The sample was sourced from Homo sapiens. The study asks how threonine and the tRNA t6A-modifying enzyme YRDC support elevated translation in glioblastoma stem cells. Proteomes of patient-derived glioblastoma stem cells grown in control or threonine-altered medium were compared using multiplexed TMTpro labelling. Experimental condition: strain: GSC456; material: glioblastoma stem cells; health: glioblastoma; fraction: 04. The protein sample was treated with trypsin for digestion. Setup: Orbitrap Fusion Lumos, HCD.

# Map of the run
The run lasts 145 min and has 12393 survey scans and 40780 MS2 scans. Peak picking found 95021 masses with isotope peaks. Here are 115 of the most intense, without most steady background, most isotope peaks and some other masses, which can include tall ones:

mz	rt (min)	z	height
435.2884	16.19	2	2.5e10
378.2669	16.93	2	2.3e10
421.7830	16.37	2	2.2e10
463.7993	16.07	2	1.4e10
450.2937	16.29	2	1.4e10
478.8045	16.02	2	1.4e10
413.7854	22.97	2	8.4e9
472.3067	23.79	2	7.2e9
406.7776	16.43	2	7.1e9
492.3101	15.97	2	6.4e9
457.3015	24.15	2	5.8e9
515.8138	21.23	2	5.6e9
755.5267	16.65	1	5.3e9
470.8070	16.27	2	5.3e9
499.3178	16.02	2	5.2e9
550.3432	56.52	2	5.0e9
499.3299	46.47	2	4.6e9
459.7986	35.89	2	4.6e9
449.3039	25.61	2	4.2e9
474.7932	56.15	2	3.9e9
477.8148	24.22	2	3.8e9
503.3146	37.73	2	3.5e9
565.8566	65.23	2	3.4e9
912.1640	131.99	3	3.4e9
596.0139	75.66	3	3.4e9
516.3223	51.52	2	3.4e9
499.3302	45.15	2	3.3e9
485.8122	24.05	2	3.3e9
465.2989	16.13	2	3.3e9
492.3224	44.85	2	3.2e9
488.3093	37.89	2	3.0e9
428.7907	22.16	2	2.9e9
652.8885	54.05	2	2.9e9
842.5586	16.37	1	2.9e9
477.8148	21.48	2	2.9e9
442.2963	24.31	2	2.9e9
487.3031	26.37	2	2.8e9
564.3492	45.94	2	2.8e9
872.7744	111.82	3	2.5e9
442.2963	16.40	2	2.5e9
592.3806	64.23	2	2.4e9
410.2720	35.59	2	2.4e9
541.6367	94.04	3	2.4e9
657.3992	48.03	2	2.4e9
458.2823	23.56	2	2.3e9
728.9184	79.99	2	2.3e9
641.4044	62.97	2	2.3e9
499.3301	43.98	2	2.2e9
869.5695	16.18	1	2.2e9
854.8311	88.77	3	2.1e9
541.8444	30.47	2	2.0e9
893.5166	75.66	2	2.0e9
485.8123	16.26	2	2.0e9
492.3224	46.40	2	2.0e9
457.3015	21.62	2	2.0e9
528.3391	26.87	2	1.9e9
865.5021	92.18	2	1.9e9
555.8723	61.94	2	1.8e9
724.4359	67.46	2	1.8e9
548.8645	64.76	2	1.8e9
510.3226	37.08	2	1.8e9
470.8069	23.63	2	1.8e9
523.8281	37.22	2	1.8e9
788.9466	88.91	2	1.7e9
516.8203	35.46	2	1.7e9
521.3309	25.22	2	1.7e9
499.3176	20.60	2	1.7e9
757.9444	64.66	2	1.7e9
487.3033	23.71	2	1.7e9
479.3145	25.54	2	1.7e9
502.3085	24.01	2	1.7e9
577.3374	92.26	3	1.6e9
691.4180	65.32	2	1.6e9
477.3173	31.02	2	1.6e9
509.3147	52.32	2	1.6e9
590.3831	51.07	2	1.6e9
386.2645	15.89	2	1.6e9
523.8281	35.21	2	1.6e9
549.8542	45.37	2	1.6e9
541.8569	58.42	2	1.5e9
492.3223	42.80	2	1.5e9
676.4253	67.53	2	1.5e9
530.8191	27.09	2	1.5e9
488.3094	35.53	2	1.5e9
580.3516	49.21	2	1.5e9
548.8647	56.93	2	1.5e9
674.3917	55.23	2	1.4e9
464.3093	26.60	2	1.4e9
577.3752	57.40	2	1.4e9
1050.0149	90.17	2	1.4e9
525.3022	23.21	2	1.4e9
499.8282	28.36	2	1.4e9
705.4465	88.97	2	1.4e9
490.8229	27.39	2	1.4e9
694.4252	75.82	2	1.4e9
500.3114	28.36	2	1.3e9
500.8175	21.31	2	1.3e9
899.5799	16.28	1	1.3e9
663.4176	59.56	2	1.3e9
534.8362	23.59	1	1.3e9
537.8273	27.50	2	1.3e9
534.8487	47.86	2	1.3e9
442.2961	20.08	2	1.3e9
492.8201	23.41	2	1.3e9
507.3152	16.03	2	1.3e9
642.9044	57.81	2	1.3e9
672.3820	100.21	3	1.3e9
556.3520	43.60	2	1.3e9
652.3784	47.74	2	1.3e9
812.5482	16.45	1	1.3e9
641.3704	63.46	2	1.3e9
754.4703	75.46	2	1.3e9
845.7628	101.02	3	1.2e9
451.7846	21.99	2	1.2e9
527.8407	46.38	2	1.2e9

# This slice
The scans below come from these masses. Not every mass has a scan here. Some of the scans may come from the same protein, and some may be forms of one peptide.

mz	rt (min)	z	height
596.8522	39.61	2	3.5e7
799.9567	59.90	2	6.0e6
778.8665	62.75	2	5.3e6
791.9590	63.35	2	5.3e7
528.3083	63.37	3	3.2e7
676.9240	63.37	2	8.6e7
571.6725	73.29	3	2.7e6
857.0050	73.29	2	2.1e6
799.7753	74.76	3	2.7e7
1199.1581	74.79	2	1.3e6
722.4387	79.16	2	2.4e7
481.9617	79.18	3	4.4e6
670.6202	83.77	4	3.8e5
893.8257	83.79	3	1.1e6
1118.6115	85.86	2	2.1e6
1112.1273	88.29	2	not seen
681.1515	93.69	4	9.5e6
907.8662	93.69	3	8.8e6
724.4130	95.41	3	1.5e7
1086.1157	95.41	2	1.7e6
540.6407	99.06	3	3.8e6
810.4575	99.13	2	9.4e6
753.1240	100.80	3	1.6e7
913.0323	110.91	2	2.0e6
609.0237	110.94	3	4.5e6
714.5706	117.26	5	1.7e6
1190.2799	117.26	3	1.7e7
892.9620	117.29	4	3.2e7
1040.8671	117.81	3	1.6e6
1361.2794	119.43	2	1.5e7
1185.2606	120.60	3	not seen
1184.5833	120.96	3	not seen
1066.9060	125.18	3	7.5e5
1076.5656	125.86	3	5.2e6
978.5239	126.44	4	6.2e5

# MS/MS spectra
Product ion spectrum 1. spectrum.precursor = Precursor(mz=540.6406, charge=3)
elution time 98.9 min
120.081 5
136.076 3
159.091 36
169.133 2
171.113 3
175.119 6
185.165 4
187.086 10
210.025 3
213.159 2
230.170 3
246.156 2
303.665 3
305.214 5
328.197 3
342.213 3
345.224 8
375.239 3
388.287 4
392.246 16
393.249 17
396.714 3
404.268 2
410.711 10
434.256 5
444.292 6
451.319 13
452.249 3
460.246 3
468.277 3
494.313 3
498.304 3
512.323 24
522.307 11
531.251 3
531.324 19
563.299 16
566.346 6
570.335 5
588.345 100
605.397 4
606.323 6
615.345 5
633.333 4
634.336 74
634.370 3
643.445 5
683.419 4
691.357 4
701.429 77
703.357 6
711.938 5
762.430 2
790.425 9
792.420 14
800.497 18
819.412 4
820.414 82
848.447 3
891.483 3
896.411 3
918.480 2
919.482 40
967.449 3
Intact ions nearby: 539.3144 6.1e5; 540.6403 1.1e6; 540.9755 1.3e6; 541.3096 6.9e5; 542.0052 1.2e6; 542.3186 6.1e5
Fragment ions: 175.119 (y1 +R), 246.156 (y2 +A), 345.224 (y3 +V), 444.292 (y4 +V), 531.324 (y5 +S), 588.345 (y6 +G), 701.429 (y7 +I), 800.497 (y8 +V), 434.256 (b1 +[TMTpro]-E), 563.299 (b2 +E), 634.336 (b3 +A), 820.414 (b4 +W), 919.482 (b5 +V), 328.197 (y3-NH3), 570.335 (y6-H2O), 683.419 (y7-H2O), 342.213 (y7-H2O(2+)), 792.420 (a4), 891.483 (a5), 171.113 (internal-IG), 185.165 (internal-VI-CO), 213.159 (internal-VI), 159.091 (Imm-W), 305.214 (whole tag)
Suggested sequence: [TMTpro]-EEAWVIGSVVAR
Estimated confidence: 0.99
Protein: Trifunctional purine biosynthetic protein adenosine-3 (GART, P22102)

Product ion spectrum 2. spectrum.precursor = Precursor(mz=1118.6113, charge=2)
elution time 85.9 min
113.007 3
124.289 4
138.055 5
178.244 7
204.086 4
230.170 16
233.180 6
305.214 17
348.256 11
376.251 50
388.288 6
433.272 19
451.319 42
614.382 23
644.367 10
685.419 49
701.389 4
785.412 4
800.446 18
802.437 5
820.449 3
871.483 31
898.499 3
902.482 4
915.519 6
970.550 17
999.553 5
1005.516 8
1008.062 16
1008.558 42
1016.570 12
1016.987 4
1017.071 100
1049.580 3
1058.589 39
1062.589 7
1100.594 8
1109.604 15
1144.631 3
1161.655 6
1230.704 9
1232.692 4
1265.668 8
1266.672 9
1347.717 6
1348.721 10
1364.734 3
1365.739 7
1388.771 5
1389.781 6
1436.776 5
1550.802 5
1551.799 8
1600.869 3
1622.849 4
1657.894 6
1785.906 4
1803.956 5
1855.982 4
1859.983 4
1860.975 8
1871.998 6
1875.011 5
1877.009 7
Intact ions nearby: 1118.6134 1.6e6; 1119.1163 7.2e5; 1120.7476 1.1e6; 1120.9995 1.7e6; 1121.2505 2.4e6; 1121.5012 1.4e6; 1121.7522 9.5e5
Fragment ions: none
Suggested sequence: unknown

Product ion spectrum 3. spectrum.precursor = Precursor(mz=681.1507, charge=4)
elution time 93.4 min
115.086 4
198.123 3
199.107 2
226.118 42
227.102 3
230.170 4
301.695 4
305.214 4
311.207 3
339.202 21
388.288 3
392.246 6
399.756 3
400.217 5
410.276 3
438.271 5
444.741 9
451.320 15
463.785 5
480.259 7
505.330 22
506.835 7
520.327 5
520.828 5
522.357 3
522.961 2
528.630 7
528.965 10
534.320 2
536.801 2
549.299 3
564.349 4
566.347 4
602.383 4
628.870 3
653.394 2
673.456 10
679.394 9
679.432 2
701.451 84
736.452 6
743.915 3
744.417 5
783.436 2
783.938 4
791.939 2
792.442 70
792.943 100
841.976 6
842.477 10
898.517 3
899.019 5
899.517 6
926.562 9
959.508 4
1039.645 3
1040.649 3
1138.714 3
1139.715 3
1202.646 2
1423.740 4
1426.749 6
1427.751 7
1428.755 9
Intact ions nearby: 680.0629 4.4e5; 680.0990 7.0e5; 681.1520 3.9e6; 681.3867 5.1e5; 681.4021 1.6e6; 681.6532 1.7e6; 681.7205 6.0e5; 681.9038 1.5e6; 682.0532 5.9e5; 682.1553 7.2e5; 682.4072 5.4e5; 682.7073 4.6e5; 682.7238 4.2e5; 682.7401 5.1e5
Fragment ions: 451.320 (y1 +K[TMTpro]), 506.835 (y3(2+) +EK[TMTpro]), 564.349 (y4(2+) +D), 628.870 (y5(2+) +E), 679.394 (y6(2+) +T), 743.915 (y7(2+) +E), 792.442 (y8(2+) +P), 528.630 (y8(3+)), 841.976 (y9(2+) +V), 898.517 (y10(2+) +L), 392.246 (b1 +[TMTpro]-S), 505.330 (b2 +L), 602.383 (b3 +P), 701.451 (b4 +V), 926.562 (b6 +PQ), 1039.645 (b7 +L), 1138.714 (b8 +V), 783.436 (y8-H2O(2+)), 673.456 (a4), 198.123 (internal-PQ-CO), 199.107 (internal-PE-CO), 226.118 (internal-PQ), 227.102 (internal-PE), 339.202 (internal-PQL), 438.271 (internal-VPQL), 305.214 (whole tag), 528.965 (y8(3+) 13C), 744.417 (y7(2+) 13C), 783.938 (y8-H2O(2+) 13C), 792.943 (y8(2+) 13C), 842.477 (y9(2+) 13C), 899.019 (y10(2+) 13C), 899.517 (y10(2+) 13C2), 1040.649 (b7 13C), 1139.715 (b8 13C)
Suggested sequence: [TMTpro]-SLPVPQLVPETEDEK[TMTpro]K[TMTpro]
Estimated confidence: 0.99
Protein: Cytosolic acyl coenzyme A thioester hydrolase (ACOT7, O00154)

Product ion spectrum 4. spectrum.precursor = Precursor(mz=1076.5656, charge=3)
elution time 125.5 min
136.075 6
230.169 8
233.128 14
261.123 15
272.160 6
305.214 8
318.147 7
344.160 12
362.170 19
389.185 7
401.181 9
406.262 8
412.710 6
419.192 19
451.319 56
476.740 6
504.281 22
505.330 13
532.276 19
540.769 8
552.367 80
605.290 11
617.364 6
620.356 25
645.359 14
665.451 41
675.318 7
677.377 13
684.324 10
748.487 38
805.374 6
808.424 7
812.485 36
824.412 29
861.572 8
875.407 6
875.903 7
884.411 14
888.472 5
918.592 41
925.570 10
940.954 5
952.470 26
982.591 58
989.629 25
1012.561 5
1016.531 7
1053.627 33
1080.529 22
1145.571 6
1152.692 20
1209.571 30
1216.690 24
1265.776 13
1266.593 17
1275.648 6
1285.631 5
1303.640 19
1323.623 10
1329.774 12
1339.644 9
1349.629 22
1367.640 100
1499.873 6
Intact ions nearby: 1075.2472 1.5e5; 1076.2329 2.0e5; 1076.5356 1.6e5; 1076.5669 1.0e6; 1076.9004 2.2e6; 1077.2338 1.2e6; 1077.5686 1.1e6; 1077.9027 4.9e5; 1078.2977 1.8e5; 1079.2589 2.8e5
Fragment ions: 451.319 (y1 +K[TMTpro]), 552.367 (y2 +T), 665.451 (y3 +L), 812.485 (y4 +M[Oxidation]), 925.570 (y5 +I), 982.591 (y6 +G), 1053.627 (y7 +A), 1216.690 (y8 +Y), 1329.774 (y9 +L), 1499.873 (y11 +GI), 406.262 (b1 +[TMTpro]-T), 505.330 (b2 +V), 620.356 (b3 +D), 677.377 (b4 +G), 824.412 (b5 +M[Oxidation]), 952.470 (b6 +Q), 1080.529 (b7 +Q), 1209.571 (b8 +E), 1266.593 (b9 +G), 1367.640 (b10 +T), 748.487 (y4-CH4SO), 861.572 (y5-CH4SO), 918.592 (y6-CH4SO), 989.629 (y7-CH4SO), 1152.692 (y8-CH4SO), 1265.776 (y9-CH4SO), 888.472 (b6-CH4SO), 1016.531 (b7-CH4SO), 1145.571 (b8-CH4SO), 1303.640 (b10-CH4SO), 1349.629 (b10-H2O), 1339.644 (a10), 233.128 (internal-PY-CO), 261.123 (internal-PY), 272.160 (internal-TGI), 318.147 (internal-GIM[Oxidation]), 344.160 (internal-TPY-H2O), 362.170 (internal-TPY), 389.185 (internal-AGIM[Oxidation]), 419.192 (internal-GTPY), 532.276 (internal-PYTGI), 645.359 (internal-PYTGIL), 136.075 (Imm-Y), 305.214 (whole tag)
Suggested sequence: [TMTpro]-TVDGM[Oxidation]QQEGTPYTGILYAGIM[Oxidation]LTK[TMTpro]
Estimated confidence: 0.99
Protein: Trifunctional purine biosynthetic protein adenosine-3 (GART, P22102)

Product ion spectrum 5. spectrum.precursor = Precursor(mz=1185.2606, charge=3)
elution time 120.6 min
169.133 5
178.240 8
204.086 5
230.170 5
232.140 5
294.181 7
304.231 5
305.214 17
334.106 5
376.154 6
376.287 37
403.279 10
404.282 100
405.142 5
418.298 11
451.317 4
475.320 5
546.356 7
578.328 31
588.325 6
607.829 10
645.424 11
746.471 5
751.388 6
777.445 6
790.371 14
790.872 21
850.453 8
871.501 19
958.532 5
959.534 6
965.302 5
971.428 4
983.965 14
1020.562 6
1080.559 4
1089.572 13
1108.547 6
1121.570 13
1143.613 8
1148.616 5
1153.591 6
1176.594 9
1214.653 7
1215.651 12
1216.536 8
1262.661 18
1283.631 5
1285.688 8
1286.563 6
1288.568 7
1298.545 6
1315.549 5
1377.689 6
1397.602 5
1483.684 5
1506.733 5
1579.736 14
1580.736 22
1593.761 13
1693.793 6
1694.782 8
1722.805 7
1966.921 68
Fragment ions: 1286.563 (y11), 1579.736 (y14 +PPV), 790.371 (y14(2+)), 1693.793 (y15 +N), 418.298 (b1 +[TMTpro]-L), 578.328 (b2 +C[Carbamidomethyl]), 871.501 (b5 +PPV), 958.532 (b6 +S), 1143.613 (b8 +GQ), 1214.653 (b9 +A), 1285.688 (b10 +A), 305.214 (whole tag), 790.872 (y14(2+) 13C), 959.534 (b6 13C), 1215.651 (b9 13C), 1580.736 (y14 13C), 1694.782 (y15 13C)
Suggested sequence: [TMTpro]-LC[Carbamidomethyl]PPVSGQAAM[Oxidation]DIVVNPPVAGEESFEQFSR with an M+2 precursor
Estimated confidence: 0.85
Lower-ranked matches: other, 0.15
Protein: Alanine aminotransferase 2 (GPT2, Q8TD30)

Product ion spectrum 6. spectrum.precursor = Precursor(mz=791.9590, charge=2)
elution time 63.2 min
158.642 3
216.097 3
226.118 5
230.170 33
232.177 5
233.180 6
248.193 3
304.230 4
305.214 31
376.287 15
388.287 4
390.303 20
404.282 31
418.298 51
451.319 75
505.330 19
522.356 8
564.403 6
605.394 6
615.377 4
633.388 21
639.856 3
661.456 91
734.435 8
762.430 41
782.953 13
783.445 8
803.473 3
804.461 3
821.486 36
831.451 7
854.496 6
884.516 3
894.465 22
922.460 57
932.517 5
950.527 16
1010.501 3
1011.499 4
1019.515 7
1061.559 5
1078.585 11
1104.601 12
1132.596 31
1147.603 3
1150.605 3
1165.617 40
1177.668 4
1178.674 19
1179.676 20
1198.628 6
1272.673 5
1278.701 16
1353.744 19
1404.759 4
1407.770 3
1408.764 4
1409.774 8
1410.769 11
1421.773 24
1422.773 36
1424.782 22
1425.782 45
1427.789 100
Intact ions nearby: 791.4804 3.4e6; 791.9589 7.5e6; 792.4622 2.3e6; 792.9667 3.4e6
Fragment ions: 451.319 (y1 +K[TMTpro]), 564.403 (y2 +I), 661.456 (y3 +P), 821.486 (y4 +C[Carbamidomethyl]), 950.527 (y5 +E), 1078.585 (y6 +Q), 1165.617 (y7 +S), 418.298 (b1 +[TMTpro]-L), 505.330 (b2 +S), 633.388 (b3 +Q), 762.430 (b4 +E), 922.460 (b5 +C[Carbamidomethyl]), 1019.515 (b6 +P), 1132.596 (b7 +I), 803.473 (y4-H2O), 804.461 (y4-NH3), 932.517 (y5-H2O), 1061.559 (y6-NH3), 1147.603 (y7-H2O), 615.377 (b3-H2O), 390.303 (a1), 605.394 (a3), 734.435 (a4), 894.465 (a5), 1104.601 (a7), 782.953 (parent-H2O(2+)), 783.445 (parent-NH3(2+)), 216.097 (internal-SQ), 305.214 (whole tag)
Suggested sequence: [TMTpro]-LSQEC[Carbamidomethyl]PIK[TMTpro]
Estimated confidence: 0.99
Protein: eIF5-mimic protein 1 (BZW2, Q9Y6E2)

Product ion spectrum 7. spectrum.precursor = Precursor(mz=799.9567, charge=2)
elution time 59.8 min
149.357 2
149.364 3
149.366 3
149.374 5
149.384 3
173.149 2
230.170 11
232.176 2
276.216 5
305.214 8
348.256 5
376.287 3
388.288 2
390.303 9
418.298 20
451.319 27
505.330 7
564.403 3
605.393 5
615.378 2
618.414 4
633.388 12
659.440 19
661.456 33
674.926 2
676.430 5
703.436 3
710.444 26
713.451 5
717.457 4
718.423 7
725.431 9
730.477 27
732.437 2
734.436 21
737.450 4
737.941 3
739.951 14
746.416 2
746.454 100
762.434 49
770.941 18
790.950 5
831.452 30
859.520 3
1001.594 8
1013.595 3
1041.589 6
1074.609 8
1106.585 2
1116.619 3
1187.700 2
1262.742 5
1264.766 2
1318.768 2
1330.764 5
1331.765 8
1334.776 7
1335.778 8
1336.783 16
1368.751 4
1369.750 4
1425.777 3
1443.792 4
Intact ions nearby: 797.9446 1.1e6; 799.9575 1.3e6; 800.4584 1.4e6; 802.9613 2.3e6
Compared with scan 6, the neutral mass is about 16.00 Da heavier. Shared peaks include scan 6's b1, b2, b3, b4, y1 and y2.
Fragment ions: 451.319 (y1 +K[TMTpro]), 564.403 (y2 +I), 418.298 (b1 +[TMTpro]-L), 505.330 (b2 +S), 633.388 (b3 +Q), 762.434 (b4 +E), 659.440 (y3-H2O), 615.378 (b3-H2O), 390.303 (a1), 605.393 (a3), 734.436 (a4), 790.950 (parent-H2O(2+)), 305.214 (whole tag)
Suggested sequence: [TMTpro]-LSQEC[Carbamidomethyl]P[Oxidation]IK[TMTpro]
Estimated confidence: 0.75
Lower-ranked matches: other, 0.25
Protein: eIF5-mimic protein 1 (BZW2, Q9Y6E2), if the peptide is right

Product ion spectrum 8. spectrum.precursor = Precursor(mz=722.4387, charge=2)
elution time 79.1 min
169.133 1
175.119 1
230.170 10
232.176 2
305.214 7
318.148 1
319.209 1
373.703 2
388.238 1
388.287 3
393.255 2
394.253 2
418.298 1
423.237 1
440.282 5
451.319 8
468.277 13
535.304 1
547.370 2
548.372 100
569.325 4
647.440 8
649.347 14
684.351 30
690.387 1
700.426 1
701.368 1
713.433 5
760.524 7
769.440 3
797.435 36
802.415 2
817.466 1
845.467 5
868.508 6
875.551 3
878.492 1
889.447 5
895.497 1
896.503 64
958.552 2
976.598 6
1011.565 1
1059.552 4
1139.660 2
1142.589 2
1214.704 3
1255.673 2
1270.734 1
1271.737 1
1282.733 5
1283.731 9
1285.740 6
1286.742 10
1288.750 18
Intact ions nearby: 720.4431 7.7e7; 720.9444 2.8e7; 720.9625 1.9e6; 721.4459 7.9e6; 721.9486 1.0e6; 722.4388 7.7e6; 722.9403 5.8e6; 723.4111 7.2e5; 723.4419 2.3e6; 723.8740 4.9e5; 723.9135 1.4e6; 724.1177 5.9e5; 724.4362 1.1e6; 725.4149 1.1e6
Fragment ions: 451.319 (y1 +K[TMTpro]), 548.372 (y2 +P), 647.440 (y3 +V), 760.524 (y4 +L), 875.551 (y5 +D), 976.598 (y6 +T), 468.277 (b1 +[TMTpro]-Y), 569.325 (b2 +T), 684.351 (b3 +D), 797.435 (b4 +L), 896.503 (b5 +V), 878.492 (b5-H2O), 440.282 (a1), 769.440 (a4), 868.508 (a5), 713.433 (parent-H2O(2+)), 305.214 (whole tag)
Suggested sequence: [TMTpro]-YTDLVPK[TMTpro]
Estimated confidence: 0.99
Protein: SNW domain-containing protein 1 (SNW1, Q13573)

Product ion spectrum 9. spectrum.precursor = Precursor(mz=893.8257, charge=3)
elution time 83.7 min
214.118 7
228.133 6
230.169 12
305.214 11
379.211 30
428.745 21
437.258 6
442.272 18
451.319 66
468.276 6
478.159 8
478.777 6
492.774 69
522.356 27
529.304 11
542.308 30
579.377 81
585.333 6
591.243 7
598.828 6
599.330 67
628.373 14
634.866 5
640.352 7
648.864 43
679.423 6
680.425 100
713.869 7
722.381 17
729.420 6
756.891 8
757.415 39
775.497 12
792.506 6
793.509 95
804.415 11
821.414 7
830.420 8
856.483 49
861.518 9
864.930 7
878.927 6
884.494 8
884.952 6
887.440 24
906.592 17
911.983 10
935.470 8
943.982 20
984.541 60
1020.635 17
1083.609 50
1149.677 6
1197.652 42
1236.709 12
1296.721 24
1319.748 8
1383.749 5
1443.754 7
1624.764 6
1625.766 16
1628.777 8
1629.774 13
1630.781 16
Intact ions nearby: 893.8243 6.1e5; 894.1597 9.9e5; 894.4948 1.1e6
Fragment ions: 451.319 (y1 +K[TMTpro]), 522.356 (y2 +A), 579.377 (y3 +G), 680.425 (y4 +T), 793.509 (y5 +L), 906.592 (y6 +I), 1020.635 (y7 +N), 1149.677 (y8 +E), 1236.709 (y9 +S), 1383.749 (y10 +M[Oxidation]), 442.272 (b1 +[TMTpro]-H), 529.304 (b2 +S), 628.373 (b3 +V), 757.415 (b4 +E), 379.211 (b4(2+)), 856.483 (b5 +V), 428.745 (b5(2+)), 984.541 (b6 +Q), 492.774 (b6(2+)), 1083.609 (b7 +V), 542.308 (b7(2+)), 1197.652 (b8 +N), 599.330 (b8(2+)), 1296.721 (b9 +V), 648.864 (b9(2+)), 1443.754 (b10 +M[Oxidation]), 722.381 (b10(2+)), 830.420 (b12(2+) +SE), 887.440 (b13(2+) +N), 943.982 (b14(2+) +I), 775.497 (y5-H2O), 1319.748 (y10-CH4SO), 640.352 (b9-NH3(2+)), 713.869 (b10-NH3(2+)), 756.891 (b11-H2O(2+)), 821.414 (b12-H2O(2+)), 878.927 (b13-NH3(2+)), 935.470 (b14-NH3(2+)), 729.420 (a4), 214.118 (internal-VN), 228.133 (internal-VQ), 478.159 (internal-M[Oxidation]SEN), 305.214 (whole tag)
Suggested sequence: [TMTpro]-HSVEVQVNVM[Oxidation]SENILTGAK[TMTpro]
Estimated confidence: 0.99
Protein: Cytosolic acyl coenzyme A thioester hydrolase (ACOT7, O00154)

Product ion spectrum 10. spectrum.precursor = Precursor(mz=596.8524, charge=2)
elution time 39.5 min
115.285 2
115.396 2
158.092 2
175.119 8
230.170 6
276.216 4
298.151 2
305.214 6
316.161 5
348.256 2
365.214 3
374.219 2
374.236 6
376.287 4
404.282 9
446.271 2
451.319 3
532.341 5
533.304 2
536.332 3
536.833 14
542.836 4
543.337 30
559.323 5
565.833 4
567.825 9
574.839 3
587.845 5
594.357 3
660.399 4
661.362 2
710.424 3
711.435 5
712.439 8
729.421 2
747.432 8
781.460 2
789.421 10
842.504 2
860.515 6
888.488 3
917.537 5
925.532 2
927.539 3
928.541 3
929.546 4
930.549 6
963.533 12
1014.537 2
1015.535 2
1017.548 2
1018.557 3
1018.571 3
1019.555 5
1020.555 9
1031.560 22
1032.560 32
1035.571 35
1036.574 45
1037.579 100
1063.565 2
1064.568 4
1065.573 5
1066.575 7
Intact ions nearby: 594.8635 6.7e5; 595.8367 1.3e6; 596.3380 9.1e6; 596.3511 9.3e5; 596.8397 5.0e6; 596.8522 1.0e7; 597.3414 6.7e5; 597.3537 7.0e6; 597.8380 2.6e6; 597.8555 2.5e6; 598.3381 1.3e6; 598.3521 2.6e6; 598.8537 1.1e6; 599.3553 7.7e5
Fragment ions: 175.119 (y1 +R), 446.271 (y4 +LGT), 533.304 (y5 +S), 661.362 (y6 +Q), 789.421 (y7 +Q), 404.282 (b1 +[TMTpro]-V), 532.341 (b2 +Q), 660.399 (b3 +Q), 747.432 (b4 +S), 860.515 (b5 +L), 917.537 (b6 +G), 158.092 (y1-NH3), 316.161 (y3-NH3), 729.421 (b4-H2O), 842.504 (b5-H2O), 376.287 (a1), 587.845 (parent-H2O(2+)), 305.214 (whole tag)
Suggested sequence: [TMTpro]-VQQSLGTR
Estimated confidence: 0.99
Protein: eIF5-mimic protein 1 (BZW2, Q9Y6E2)

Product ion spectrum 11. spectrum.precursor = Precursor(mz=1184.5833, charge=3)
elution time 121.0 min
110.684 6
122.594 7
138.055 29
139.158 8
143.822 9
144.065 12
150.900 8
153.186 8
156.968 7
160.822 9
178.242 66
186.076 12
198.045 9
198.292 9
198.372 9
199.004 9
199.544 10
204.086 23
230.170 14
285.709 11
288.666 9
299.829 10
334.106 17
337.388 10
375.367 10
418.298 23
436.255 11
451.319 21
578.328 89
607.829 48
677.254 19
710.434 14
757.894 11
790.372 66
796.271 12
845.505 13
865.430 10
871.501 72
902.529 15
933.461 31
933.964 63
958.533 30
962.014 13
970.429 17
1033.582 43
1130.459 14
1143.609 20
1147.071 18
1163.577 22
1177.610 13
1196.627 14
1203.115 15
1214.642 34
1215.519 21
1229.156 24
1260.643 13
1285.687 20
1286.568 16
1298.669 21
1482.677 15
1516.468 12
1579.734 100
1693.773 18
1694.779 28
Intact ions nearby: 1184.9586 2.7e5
Fragment ions: 1215.519 (y10), 1286.568 (y11 +A), 1482.677 (y13 +PV), 1579.734 (y14 +P), 790.372 (y14(2+)), 1693.773 (y15 +N), 418.298 (b1 +[TMTpro]-L), 578.328 (b2 +C[Carbamidomethyl]), 871.501 (b5 +PPV), 958.533 (b6 +S), 1143.609 (b8 +GQ), 1214.642 (b9 +A), 1285.687 (b10 +A), 1196.627 (b9-H2O), 334.106 (internal-AM[Oxidation]D), 1694.779 (y15 13C)
Suggested sequence: [TMTpro]-LC[Carbamidomethyl]PPVSGQAAM[Oxidation]DIVVNPPVAGEESFEQFSR
Estimated confidence: 0.90
Protein: Alanine aminotransferase 2 (GPT2, Q8TD30)

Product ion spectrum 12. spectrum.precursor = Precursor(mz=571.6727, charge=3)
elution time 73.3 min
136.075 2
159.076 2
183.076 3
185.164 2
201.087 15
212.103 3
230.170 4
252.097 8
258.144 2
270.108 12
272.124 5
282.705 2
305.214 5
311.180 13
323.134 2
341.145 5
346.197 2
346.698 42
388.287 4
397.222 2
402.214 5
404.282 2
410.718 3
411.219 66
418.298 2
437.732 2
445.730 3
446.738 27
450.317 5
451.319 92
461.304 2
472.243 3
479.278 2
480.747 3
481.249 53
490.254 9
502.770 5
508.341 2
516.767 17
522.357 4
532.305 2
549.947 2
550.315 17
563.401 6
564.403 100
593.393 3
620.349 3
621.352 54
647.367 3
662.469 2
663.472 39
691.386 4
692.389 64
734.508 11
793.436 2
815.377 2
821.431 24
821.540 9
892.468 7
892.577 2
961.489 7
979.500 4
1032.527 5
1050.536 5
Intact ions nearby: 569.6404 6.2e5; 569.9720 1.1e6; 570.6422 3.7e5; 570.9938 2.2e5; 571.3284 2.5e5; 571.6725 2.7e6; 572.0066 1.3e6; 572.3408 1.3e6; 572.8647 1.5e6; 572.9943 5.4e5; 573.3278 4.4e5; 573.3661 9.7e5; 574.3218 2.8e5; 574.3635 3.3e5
Fragment ions: 451.319 (y1 +K[TMTpro]), 564.403 (y2 +L), 282.705 (y2(2+)), 663.472 (y3 +V), 734.508 (y4 +A), 821.540 (y5 +S), 892.577 (y6 +A), 479.278 (b2 +[TMTpro]-SS), 550.315 (b3 +A), 621.352 (b4 +A), 692.389 (b5 +A), 821.431 (b6 +E), 892.468 (b7 +A), 979.500 (b8 +S), 1050.536 (b9 +A), 532.305 (b3-H2O), 961.489 (b8-H2O), 1032.527 (b9-H2O), 793.436 (a6), 159.076 (internal-SA), 183.076 (internal-AE-H2O), 201.087 (internal-AE), 258.144 (internal-SAV), 272.124 (internal-AAE), 305.214 (whole tag)
Suggested sequence: [TMTpro]-SSAAAEASAVLK[TMTpro]
Estimated confidence: 0.99
Protein: Alanine aminotransferase 2 (GPT2, Q8TD30)

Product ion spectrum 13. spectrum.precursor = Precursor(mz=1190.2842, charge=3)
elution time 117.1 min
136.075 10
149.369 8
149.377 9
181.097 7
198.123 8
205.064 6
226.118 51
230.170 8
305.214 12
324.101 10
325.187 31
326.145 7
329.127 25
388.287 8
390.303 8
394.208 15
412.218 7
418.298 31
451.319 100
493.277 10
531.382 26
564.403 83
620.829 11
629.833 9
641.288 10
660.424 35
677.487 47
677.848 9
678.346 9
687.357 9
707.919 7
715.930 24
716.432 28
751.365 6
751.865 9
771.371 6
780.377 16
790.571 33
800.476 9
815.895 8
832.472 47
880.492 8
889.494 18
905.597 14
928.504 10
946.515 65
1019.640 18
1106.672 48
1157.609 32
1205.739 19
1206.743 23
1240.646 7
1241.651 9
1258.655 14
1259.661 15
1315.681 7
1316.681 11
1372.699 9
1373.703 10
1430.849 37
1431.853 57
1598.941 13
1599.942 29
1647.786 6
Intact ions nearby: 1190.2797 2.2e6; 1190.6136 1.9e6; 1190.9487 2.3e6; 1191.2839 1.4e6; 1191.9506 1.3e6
Fragment ions: 451.319 (y1 +K[TMTpro]), 564.403 (y2 +L), 677.487 (y3 +L), 790.571 (y4 +L), 905.597 (y5 +D), 1019.640 (y6 +N), 1106.672 (y7 +S), 1205.739 (y8 +V), 1430.849 (y10 +PQ), 715.930 (y10(2+)), 1598.941 (y12 +PA), 418.298 (b1 +[TMTpro]-L), 531.382 (b2 +L), 660.424 (b3 +E), 832.472 (b5 +GD), 889.494 (b6 +G), 946.515 (b7 +G), 1157.609 (b9 +PN), 1258.655 (b10 +T), 1315.681 (b11 +G), 1372.699 (b12 +G), 1647.786 (b15 +M[Oxidation]GA), 928.504 (b7-H2O), 1240.646 (b10-H2O), 390.303 (a1), 198.123 (internal-PQ-CO), 205.064 (internal-GM[Oxidation]), 226.118 (internal-PQ), 324.101 (internal-YC[Carbamidomethyl]), 325.187 (internal-PQV), 326.145 (internal-GGPN), 329.127 (internal-C[Carbamidomethyl]PA), 394.208 (internal-PAPQ), 412.218 (internal-PQVS), 493.277 (internal-PAPQV), 641.288 (internal-PQVSND), 136.075 (Imm-Y), 305.214 (whole tag), 716.432 (y10(2+) 13C), 1206.743 (y8 13C), 1241.651 (b10-H2O 13C), 1259.661 (b10 13C), 1316.681 (b11 13C), 1373.703 (b12 13C), 1431.853 (y10 13C)
Suggested sequence: [TMTpro]-LLEGDGGPNTGGM[Oxidation]GAYC[Carbamidomethyl]PAPQVSNDLLLK[TMTpro]
Estimated confidence: 0.99
Protein: Trifunctional purine biosynthetic protein adenosine-3 (GART, P22102)

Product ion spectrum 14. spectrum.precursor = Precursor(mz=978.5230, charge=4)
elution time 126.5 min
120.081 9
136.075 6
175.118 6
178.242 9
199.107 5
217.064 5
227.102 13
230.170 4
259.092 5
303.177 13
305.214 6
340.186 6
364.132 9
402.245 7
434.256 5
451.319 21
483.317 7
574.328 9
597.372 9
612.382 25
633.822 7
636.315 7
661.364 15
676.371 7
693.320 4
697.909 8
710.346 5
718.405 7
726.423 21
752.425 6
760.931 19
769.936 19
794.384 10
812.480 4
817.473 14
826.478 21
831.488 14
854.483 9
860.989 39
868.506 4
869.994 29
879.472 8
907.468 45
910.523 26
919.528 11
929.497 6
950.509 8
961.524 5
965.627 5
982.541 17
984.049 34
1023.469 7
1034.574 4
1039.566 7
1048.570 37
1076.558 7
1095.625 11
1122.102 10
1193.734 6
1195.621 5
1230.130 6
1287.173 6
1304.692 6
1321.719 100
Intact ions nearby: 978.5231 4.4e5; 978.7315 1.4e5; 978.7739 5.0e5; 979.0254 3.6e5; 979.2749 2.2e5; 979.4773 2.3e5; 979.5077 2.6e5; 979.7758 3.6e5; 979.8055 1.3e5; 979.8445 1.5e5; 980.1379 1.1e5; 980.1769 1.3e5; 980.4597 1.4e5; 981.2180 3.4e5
Fragment ions: 175.118 (y1 +R), 303.177 (y2 +Q), 402.245 (y3 +V), 612.382 (y5 +PL), 726.423 (y6 +N), 854.483 (y7 +Q), 982.541 (y8 +Q), 1095.625 (y9 +L), 1321.719 (y11 +PE), 661.364 (y11(2+)), 965.627 (b3 +[TMTpro]-K[TMTpro]LD), 483.317 (b3(2+)), 1193.734 (b5 +LD), 597.372 (b5(2+)), 697.909 (b7(2+) +NS), 769.936 (b9(2+) +GS), 826.478 (b10(2+) +L), 869.994 (b11(2+) +S), 919.528 (b12(2+) +V), 984.049 (b13(2+) +E), 1048.570 (b14(2+) +E), 1122.102 (b15(2+) +F), 1195.621 (b16(2+) +M[Oxidation]), 1304.692 (y11-NH3), 760.931 (b9-H2O(2+)), 817.473 (b10-H2O(2+)), 860.989 (b11-H2O(2+)), 910.523 (b12-H2O(2+)), 1039.566 (b14-H2O(2+)), 1230.130 (b17-H2O(2+)), 1287.173 (b18-NH3(2+)), 199.107 (internal-PE-CO), 227.102 (internal-PE), 259.092 (internal-EE), 340.186 (internal-LPE), 710.346 (internal-PELQQN), 120.081 (Imm-F), 305.214 (whole tag)
Suggested sequence: [TMTpro]-K[TMTpro]LDLDNSGSLSVEEFM[Oxidation]SLPELQQNPLVQR
Estimated confidence: 0.99
Protein: Calcineurin subunit B type 1 (PPP3R1, P63098)

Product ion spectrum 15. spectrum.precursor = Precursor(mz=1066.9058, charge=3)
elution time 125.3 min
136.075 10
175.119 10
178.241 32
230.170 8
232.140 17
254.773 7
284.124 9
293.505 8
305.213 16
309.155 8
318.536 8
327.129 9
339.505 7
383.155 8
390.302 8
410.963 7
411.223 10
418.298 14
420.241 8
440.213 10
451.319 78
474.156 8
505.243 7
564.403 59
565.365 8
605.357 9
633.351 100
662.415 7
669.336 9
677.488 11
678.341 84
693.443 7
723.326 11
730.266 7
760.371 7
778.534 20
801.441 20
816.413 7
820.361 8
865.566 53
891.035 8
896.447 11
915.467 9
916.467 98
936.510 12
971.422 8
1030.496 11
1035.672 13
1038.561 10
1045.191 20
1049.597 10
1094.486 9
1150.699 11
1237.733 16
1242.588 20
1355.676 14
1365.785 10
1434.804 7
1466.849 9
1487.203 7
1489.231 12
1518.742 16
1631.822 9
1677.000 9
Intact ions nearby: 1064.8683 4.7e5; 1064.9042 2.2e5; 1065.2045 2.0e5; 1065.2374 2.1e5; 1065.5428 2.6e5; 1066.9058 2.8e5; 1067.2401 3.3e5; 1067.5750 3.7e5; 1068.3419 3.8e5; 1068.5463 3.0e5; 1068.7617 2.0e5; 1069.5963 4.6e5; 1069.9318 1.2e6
Fragment ions: 451.319 (y1 +K[TMTpro]), 564.403 (y2 +L), 677.488 (y3 +I), 778.534 (y4 +T), 865.566 (y5 +S), 1035.672 (y7 +GI), 1150.699 (y8 +D), 1237.733 (y9 +S), 1365.785 (y11 +GA), 1466.849 (y12 +T), 420.241 (b1 +[TMTpro]-D), 633.351 (b4 +GGV), 801.441 (b6 +PA), 916.467 (b7 +D), 1242.588 (b10 +PDN), 1355.676 (b11 +I), 1518.742 (b12 +Y), 1631.822 (b13 +L), 605.357 (a4), 284.124 (internal-PAD), 327.129 (internal-PDN), 440.213 (internal-PDNI), 136.075 (Imm-Y), 305.213 (whole tag)
Suggested sequence: [TMTpro]-DGGVPADPDNIYLTTGASDGISTILK[TMTpro]
Estimated confidence: 0.99
Protein: Alanine aminotransferase 2 (GPT2, Q8TD30)

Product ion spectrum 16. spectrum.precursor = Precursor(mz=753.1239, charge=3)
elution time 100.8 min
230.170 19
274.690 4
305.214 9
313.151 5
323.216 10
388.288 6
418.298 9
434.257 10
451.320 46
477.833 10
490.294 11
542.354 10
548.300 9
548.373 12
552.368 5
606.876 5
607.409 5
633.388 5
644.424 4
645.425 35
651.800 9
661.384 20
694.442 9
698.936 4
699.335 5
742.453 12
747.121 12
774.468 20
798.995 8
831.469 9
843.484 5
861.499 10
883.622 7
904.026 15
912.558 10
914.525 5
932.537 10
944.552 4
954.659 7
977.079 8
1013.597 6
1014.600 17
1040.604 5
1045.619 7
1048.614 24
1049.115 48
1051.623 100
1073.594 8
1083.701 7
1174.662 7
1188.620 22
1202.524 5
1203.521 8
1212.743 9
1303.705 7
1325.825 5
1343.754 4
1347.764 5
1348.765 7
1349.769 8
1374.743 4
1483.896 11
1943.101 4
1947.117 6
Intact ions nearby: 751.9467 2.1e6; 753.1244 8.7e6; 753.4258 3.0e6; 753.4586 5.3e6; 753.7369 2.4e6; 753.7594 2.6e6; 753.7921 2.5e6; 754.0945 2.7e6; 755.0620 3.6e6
Fragment ions: 451.320 (y1 +K[TMTpro]), 883.622 (y2 +K[TMTpro]), 954.659 (y3 +A), 477.833 (y3(2+)), 1083.701 (y4 +E), 542.354 (y4(2+)), 1212.743 (y5 +E), 606.876 (y5(2+)), 1325.825 (y6 +L), 698.936 (y7(2+) +A), 1483.896 (y8 +S), 742.453 (y8(2+)), 798.995 (y9(2+) +I), 912.558 (y11(2+) +NL), 434.257 (b1 +[TMTpro]-E), 548.300 (b2 +N), 661.384 (b3 +L), 774.468 (b4 +I), 861.499 (b5 +S), 932.537 (b6 +A), 1045.619 (b7 +L), 1174.662 (b8 +E), 1303.705 (b9 +E), 1374.743 (b10 +A), 904.026 (b11(2+) +K[TMTpro]), 843.484 (b5-H2O), 914.525 (b6-H2O), 633.388 (a3), 747.121 (parent-H2O(3+)), 305.214 (whole tag)
Suggested sequence: [TMTpro]-ENLISALEEAK[TMTpro]K[TMTpro]
Estimated confidence: 0.99
Protein: Trifunctional purine biosynthetic protein adenosine-3 (GART, P22102)
Looks chimeric with: [TMTpro]-NAPPFLEDPSQLPPK[TMTpro]/3 at m/z 753.43, with 490.294 (b2), 548.373 (y2), 645.425 (y3), 831.469 (b5), 944.552 (b6), 1073.594 (b7), 1188.620 (b8)

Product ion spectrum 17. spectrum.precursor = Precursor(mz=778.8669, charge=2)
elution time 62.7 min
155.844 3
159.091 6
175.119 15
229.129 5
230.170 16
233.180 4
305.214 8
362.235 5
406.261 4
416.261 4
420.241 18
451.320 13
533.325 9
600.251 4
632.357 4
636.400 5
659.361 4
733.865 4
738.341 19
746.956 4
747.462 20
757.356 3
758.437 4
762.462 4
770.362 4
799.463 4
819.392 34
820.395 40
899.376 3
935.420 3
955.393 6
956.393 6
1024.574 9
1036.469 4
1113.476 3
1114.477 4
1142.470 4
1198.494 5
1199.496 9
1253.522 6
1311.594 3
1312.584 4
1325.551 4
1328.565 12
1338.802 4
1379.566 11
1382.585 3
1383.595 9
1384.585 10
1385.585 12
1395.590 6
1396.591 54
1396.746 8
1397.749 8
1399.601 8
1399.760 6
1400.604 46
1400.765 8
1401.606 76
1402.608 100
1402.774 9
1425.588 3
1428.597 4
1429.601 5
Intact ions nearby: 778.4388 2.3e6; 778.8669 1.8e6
Fragment ions: 175.119 (y1 +R), 416.261 (y4 +GLA), 659.361 (y6 +GW), 819.392 (y7 +C[Carbamidomethyl]), 362.235 (b1 +[TMTpro]-G), 738.341 (b4 +C[Carbamidomethyl]TD), 955.393 (b6 +C[Carbamidomethyl]G), 1198.494 (b8 +WG), 229.129 (y2-NH3), 159.091 (Imm-W), 305.214 (whole tag), 956.393 (b6 13C)
Suggested sequence: [TMTpro]-GC[Carbamidomethyl]TDC[Carbamidomethyl]GWGLAR
Estimated confidence: 0.90
Protein: Ceramide synthase 1 (CERS1, P27544)

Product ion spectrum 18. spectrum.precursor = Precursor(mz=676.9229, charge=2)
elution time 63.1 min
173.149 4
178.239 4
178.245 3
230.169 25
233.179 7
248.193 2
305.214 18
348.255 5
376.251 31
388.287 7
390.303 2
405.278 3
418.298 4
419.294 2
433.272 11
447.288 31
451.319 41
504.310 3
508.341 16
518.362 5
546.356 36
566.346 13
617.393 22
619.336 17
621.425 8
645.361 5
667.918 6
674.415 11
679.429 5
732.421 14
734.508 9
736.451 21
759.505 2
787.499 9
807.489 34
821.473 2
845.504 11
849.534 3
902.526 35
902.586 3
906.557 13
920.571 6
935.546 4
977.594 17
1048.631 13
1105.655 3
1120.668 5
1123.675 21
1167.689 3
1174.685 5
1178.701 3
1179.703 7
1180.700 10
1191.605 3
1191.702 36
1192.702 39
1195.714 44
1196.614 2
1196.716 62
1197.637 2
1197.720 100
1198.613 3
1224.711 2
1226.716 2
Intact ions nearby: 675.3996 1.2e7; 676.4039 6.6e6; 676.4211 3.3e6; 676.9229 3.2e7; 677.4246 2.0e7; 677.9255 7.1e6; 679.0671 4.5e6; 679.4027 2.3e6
Fragment ions: 451.319 (y1 +K[TMTpro]), 566.346 (y2 +D), 679.429 (y3 +L), 736.451 (y4 +G), 807.489 (y5 +A), 906.557 (y6 +V), 977.594 (y7 +A), 376.251 (b1 +[TMTpro]-A), 447.288 (b2 +A), 546.356 (b3 +V), 617.393 (b4 +A), 674.415 (b5 +G), 787.499 (b6 +L), 902.526 (b7 +D), 348.255 (a1), 419.294 (a2), 518.362 (a3), 759.505 (a6), 667.918 (parent-H2O(2+)), 305.214 (whole tag)
Suggested sequence: [TMTpro]-AAVAGLDK[TMTpro]
Estimated confidence: 0.99
Protein: Trifunctional purine biosynthetic protein adenosine-3 (GART, P22102)

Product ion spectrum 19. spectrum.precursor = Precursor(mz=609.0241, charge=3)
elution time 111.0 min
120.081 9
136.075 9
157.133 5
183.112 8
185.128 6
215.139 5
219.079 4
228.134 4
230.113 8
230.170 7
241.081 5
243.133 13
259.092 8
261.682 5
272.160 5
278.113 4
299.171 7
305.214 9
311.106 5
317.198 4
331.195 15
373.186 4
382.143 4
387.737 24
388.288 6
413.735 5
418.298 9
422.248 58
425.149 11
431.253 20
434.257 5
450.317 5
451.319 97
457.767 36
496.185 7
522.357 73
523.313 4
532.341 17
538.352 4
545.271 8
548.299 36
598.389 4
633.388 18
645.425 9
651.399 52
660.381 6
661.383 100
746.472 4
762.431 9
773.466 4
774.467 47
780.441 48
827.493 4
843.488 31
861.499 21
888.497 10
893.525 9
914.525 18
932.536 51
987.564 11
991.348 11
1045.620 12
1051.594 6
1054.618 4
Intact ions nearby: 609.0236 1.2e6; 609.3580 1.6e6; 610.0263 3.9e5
Against scan 16, this peptide measures about 432.30 Da lighter. The peaks in common include scan 16's b1, b2, b3, b4, b5, b6, b7 and y1. Shifted by that mass, divided by the ion's charge: scan 16's y3 to 522.357 (y2 here), y3(2+) to 261.682 (y2(2+) here), y4 to 651.399 (y3 here), y5 to 780.441 (y4 here), y6 to 893.525 (y5 here).
Fragment ions: 451.319 (y1 +K[TMTpro]), 522.357 (y2 +A), 261.682 (y2(2+)), 651.399 (y3 +E), 780.441 (y4 +E), 893.525 (y5 +L), 1051.594 (y7 +SA), 434.257 (b1 +[TMTpro]-E), 548.299 (b2 +N), 661.383 (b3 +L), 774.467 (b4 +I), 861.499 (b5 +S), 932.536 (b6 +A), 1045.620 (b7 +L), 317.198 (y3-H2O(2+)), 762.431 (y4-H2O), 843.488 (b5-H2O), 914.525 (b6-H2O), 633.388 (a3), 746.472 (a4), 157.133 (internal-AL-CO), 185.128 (internal-AL), 215.139 (internal-LE-CO), 228.134 (internal-NL), 241.081 (internal-EE-H2O), 243.133 (internal-LE), 259.092 (internal-EE), 272.160 (internal-ISA), 305.214 (whole tag)
Suggested sequence: [TMTpro]-ENLISALEEAK[TMTpro]
Estimated confidence: 0.99
Protein: Trifunctional purine biosynthetic protein adenosine-3 (GART, P22102)

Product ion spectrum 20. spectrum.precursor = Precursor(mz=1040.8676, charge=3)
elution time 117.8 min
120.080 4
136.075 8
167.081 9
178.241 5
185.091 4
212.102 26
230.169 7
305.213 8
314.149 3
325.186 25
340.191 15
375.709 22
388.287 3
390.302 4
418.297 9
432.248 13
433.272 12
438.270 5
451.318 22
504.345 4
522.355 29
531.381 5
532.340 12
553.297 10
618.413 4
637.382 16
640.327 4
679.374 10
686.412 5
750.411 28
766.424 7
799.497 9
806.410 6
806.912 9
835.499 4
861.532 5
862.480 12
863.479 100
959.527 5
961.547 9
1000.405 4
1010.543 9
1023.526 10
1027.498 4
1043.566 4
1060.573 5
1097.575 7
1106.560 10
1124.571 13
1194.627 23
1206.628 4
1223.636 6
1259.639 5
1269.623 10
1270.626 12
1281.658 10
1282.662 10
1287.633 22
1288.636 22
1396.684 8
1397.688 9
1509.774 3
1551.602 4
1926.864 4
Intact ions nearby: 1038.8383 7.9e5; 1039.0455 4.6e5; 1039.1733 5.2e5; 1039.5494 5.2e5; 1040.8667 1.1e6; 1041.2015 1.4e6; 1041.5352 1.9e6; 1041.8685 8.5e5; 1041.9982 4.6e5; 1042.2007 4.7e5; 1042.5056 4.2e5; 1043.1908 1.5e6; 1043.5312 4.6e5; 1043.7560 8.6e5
Fragment ions: 451.318 (y1 +K[TMTpro]), 522.355 (y2 +A), 637.382 (y3 +D), 766.424 (y4 +E), 863.479 (y5 +P), 1010.543 (y6 +F), 1097.575 (y7 +S), 1194.627 (y8 +P), 1281.658 (y9 +S), 1396.684 (y10 +D), 1509.774 (y11 +L), 433.272 (b1 +[TMTpro]-Q), 532.340 (b2 +V), 679.374 (b3 +M[Oxidation]), 750.411 (b4 +A), 1023.526 (b6 +LC[Carbamidomethyl]), 1124.571 (b7 +T), 1287.633 (b8 +Y), 686.412 (b4-CH4SO), 799.497 (b5-CH4SO), 959.527 (b6-CH4SO), 1060.573 (b7-CH4SO), 1106.560 (b7-H2O), 1223.636 (b8-CH4SO), 1269.623 (b8-H2O), 504.345 (a2), 1259.639 (a8), 167.081 (internal-SP-H2O), 185.091 (internal-SP), 212.102 (internal-PN), 325.186 (internal-PNL), 438.270 (internal-PNLL), 553.297 (internal-PNLLD), 640.327 (internal-PNLLDS), 120.080 (Imm-F), 136.075 (Imm-Y), 305.213 (whole tag), 1270.626 (b8-H2O 13C), 1282.662 (y9 13C), 1288.636 (b8 13C), 1397.688 (y10 13C)
Suggested sequence: [TMTpro]-QVM[Oxidation]ALC[Carbamidomethyl]TYPNLLDSPSFPEDAK[TMTpro]
Estimated confidence: 0.99
Protein: Alanine aminotransferase 2 (GPT2, Q8TD30)

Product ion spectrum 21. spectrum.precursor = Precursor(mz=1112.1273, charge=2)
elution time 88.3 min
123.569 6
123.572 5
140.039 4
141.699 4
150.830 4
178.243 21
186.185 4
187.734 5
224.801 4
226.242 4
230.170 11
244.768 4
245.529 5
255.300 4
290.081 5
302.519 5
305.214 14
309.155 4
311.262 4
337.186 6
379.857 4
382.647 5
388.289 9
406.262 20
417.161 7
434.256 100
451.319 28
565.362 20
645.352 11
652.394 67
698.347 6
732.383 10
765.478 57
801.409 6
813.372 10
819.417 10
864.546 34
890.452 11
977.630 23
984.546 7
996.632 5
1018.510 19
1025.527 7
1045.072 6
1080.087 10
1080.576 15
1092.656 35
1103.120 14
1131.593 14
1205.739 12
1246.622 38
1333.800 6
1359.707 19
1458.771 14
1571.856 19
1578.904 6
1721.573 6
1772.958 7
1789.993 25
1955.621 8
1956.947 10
Fragment ions: 451.319 (y1 +K[TMTpro]), 565.362 (y2 +N), 652.394 (y3 +S), 765.478 (y4 +I), 864.546 (y5 +V), 977.630 (y6 +I), 1092.656 (y7 +D), 1205.739 (y8 +I), 1333.800 (y9 +Q), 1578.904 (y12 +SSA), 1789.993 (y14 +PN), 434.256 (b1 +[TMTpro]-E), 645.352 (b3 +PN), 732.383 (b4 +S), 819.417 (b5 +S), 890.452 (b6 +A), 1018.510 (b7 +Q), 1131.593 (b8 +I), 1246.622 (b9 +D), 1359.707 (b10 +I), 1458.771 (b11 +V), 1571.856 (b12 +I), 801.409 (b5-H2O), 406.262 (a1), 1103.120 (parent-H2O(2+)), 305.214 (whole tag)
Suggested sequence: [TMTpro]-EPNSSAQIDIVISNK[TMTpro]
Estimated confidence: 0.99
Protein: Trifunctional purine biosynthetic protein adenosine-3 (GART, P22102)

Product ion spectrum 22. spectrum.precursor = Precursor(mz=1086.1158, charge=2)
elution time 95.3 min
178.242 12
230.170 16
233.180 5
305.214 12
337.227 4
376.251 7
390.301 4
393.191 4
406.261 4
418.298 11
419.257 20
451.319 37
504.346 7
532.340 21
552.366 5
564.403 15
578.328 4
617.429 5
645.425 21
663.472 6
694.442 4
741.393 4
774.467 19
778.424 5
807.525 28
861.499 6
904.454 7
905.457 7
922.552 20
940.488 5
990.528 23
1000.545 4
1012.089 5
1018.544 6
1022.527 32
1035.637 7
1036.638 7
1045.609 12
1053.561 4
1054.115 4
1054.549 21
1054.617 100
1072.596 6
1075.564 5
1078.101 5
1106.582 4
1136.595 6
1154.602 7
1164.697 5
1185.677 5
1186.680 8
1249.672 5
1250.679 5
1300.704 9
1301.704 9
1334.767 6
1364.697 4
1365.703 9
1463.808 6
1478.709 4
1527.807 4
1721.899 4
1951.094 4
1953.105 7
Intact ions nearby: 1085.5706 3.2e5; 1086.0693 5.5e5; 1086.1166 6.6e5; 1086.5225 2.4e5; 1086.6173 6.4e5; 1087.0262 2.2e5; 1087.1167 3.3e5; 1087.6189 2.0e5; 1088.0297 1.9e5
Fragment ions: 451.319 (y1 +K[TMTpro]), 564.403 (y2 +L), 663.472 (y3 +V), 807.525 (y5 +GS), 922.552 (y6 +N[Deamidated]), 1035.637 (y7 +I), 419.257 (b1 +[TMTpro]-N), 532.340 (b2 +L), 645.425 (b3 +I), 774.467 (b4 +E), 861.499 (b5 +S), 1136.595 (b7 +M[Oxidation]Q), 1249.672 (b8 +I), 1364.697 (b9 +N[Deamidated]), 990.528 (b6-H2O), 1072.596 (b7-CH4SO), 1185.677 (b8-CH4SO), 1300.704 (b9-CH4SO), 504.346 (a2), 617.429 (a3), 1054.115 (parent-CH4SO(2+)), 305.214 (whole tag), 1036.638 (y7 13C), 1186.680 (b8-CH4SO 13C), 1250.679 (b8 13C), 1301.704 (b9-CH4SO 13C)
Suggested sequence: [TMTpro]-NLIESM[Oxidation]QIN[Deamidated]GSVLK[TMTpro]
Estimated confidence: 0.99
Protein: Trifunctional purine biosynthetic protein adenosine-3 (GART, P22102)

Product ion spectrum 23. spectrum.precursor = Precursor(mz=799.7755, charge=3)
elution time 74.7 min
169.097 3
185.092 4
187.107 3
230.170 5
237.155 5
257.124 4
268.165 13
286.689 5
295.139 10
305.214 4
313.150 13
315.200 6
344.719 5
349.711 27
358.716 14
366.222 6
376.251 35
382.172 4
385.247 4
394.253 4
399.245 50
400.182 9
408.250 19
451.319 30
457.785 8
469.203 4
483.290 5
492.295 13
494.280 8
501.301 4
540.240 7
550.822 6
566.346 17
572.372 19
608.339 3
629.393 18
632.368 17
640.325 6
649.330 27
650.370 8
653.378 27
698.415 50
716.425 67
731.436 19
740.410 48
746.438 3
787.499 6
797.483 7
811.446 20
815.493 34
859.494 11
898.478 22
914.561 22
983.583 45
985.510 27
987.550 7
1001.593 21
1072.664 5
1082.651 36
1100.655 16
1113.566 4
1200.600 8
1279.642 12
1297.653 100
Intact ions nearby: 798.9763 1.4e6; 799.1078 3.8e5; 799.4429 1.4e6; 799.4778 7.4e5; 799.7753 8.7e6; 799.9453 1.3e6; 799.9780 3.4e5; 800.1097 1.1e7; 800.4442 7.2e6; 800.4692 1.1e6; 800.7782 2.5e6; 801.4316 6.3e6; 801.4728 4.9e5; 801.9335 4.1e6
Fragment ions: 451.319 (y1 +K[TMTpro]), 566.346 (y2 +D), 653.378 (y3 +S), 740.410 (y4 +S), 811.446 (y5 +A), 898.478 (y6 +S), 985.510 (y7 +S), 1113.566 (y8 +Q), 1200.600 (y9 +S), 1297.653 (y10 +P), 649.330 (y10(2+)), 376.251 (b1 +[TMTpro]-A), 572.372 (b3 +PV), 629.393 (b4 +G), 716.425 (b5 +S), 815.493 (b6 +V), 914.561 (b7 +V), 1001.593 (b8 +S), 1100.655 (b9 +V), 1279.642 (y10-H2O), 640.325 (y10-H2O(2+)), 698.415 (b5-H2O), 797.483 (b6-H2O), 983.583 (b8-H2O), 1082.651 (b9-H2O), 787.499 (a6), 1072.664 (a9), 169.097 (internal-SV-H2O), 185.092 (internal-PS), 187.107 (internal-SV), 295.139 (internal-PSQ-H2O), 313.150 (internal-PSQ), 385.247 (internal-VVSV), 400.182 (internal-PSQS), 305.214 (whole tag)
Suggested sequence: [TMTpro]-APVGSVVSVPSQSSASSDK[TMTpro]
Estimated confidence: 0.99
Protein: Arf-GAP domain and FG repeat-containing protein 1 (AGFG1, P52594)

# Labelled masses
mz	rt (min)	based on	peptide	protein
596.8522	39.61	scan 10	[TMTpro]-VQQSLGTR	BZW2
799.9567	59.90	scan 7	[TMTpro]-LSQEC[Carbamidomethyl]P[Oxidation]IK[TMTpro] (uncertain)	BZW2, if the peptide is right
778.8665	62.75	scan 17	[TMTpro]-GC[Carbamidomethyl]TDC[Carbamidomethyl]GWGLAR	CERS1
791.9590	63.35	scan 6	[TMTpro]-LSQEC[Carbamidomethyl]PIK[TMTpro]	BZW2
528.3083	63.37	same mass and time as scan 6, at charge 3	[TMTpro]-LSQEC[Carbamidomethyl]PIK[TMTpro]	BZW2
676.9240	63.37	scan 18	[TMTpro]-AAVAGLDK[TMTpro]	GART
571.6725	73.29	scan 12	[TMTpro]-SSAAAEASAVLK[TMTpro]	GPT2
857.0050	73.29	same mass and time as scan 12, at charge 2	[TMTpro]-SSAAAEASAVLK[TMTpro]	GPT2
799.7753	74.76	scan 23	[TMTpro]-APVGSVVSVPSQSSASSDK[TMTpro]	AGFG1
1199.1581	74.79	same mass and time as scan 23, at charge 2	[TMTpro]-APVGSVVSVPSQSSASSDK[TMTpro]	AGFG1
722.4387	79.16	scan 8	[TMTpro]-YTDLVPK[TMTpro]	SNW1
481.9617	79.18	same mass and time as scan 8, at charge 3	[TMTpro]-YTDLVPK[TMTpro]	SNW1
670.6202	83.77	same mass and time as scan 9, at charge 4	[TMTpro]-HSVEVQVNVM[Oxidation]SENILTGAK[TMTpro]	ACOT7
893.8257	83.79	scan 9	[TMTpro]-HSVEVQVNVM[Oxidation]SENILTGAK[TMTpro]	ACOT7
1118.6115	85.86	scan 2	no label	-
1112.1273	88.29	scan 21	[TMTpro]-EPNSSAQIDIVISNK[TMTpro]	GART
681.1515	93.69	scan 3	[TMTpro]-SLPVPQLVPETEDEK[TMTpro]K[TMTpro]	ACOT7
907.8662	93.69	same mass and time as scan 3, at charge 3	[TMTpro]-SLPVPQLVPETEDEK[TMTpro]K[TMTpro]	ACOT7
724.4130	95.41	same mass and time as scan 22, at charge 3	[TMTpro]-NLIESM[Oxidation]QIN[Deamidated]GSVLK[TMTpro]	GART
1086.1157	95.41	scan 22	[TMTpro]-NLIESM[Oxidation]QIN[Deamidated]GSVLK[TMTpro]	GART
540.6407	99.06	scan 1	[TMTpro]-EEAWVIGSVVAR	GART
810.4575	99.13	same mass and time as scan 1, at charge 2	[TMTpro]-EEAWVIGSVVAR	GART
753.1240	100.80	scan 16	[TMTpro]-ENLISALEEAK[TMTpro]K[TMTpro]	GART
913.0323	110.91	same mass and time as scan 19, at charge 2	[TMTpro]-ENLISALEEAK[TMTpro]	GART
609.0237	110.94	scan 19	[TMTpro]-ENLISALEEAK[TMTpro]	GART
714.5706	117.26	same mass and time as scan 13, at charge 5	[TMTpro]-LLEGDGGPNTGGM[Oxidation]GAYC[Carbamidomethyl]PAPQVSNDLLLK[TMTpro]	GART
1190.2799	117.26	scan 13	[TMTpro]-LLEGDGGPNTGGM[Oxidation]GAYC[Carbamidomethyl]PAPQVSNDLLLK[TMTpro]	GART
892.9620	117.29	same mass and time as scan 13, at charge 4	[TMTpro]-LLEGDGGPNTGGM[Oxidation]GAYC[Carbamidomethyl]PAPQVSNDLLLK[TMTpro]	GART
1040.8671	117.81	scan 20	[TMTpro]-QVM[Oxidation]ALC[Carbamidomethyl]TYPNLLDSPSFPEDAK[TMTpro]	GPT2
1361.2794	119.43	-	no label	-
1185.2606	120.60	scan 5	[TMTpro]-LC[Carbamidomethyl]PPVSGQAAM[Oxidation]DIVVNPPVAGEESFEQFSR with an M+2 precursor	GPT2
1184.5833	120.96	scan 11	[TMTpro]-LC[Carbamidomethyl]PPVSGQAAM[Oxidation]DIVVNPPVAGEESFEQFSR	GPT2
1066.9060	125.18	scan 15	[TMTpro]-DGGVPADPDNIYLTTGASDGISTILK[TMTpro]	GPT2
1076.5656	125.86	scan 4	[TMTpro]-TVDGM[Oxidation]QQEGTPYTGILYAGIM[Oxidation]LTK[TMTpro]	GART
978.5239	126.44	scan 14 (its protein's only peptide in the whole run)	[TMTpro]-K[TMTpro]LDLDNSGSLSVEEFM[Oxidation]SLPELQQNPLVQR	PPP3R1 (rests on one peptide)

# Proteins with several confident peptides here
- Scans 1, 4, 13, 16, 18, 19, 21 and 22: 8 peptides of Trifunctional purine biosynthetic protein adenosine-3 (GART, P22102). These scans cover residues 221-249, 258-281, 394-405, 758-769, 780-793 and 830-852 of its 1010 residues.
- Scans 3 and 9: 2 peptides of Cytosolic acyl coenzyme A thioester hydrolase (ACOT7, O00154). These scans cover residues 134-152 and 341-356 of its 380 residues.
- Scans 5, 11, 12, 15 and 20: 4 peptides of Alanine aminotransferase 2 (GPT2, Q8TD30). These scans cover residues 25-36, 111-132, 171-196 and 375-404 of its 523 residues.
- Scans 6 and 10: 2 peptides of eIF5-mimic protein 1 (BZW2, Q9Y6E2). These scans cover residues 248-255 and 266-273 of its 419 residues. Scan 7 may belong here too.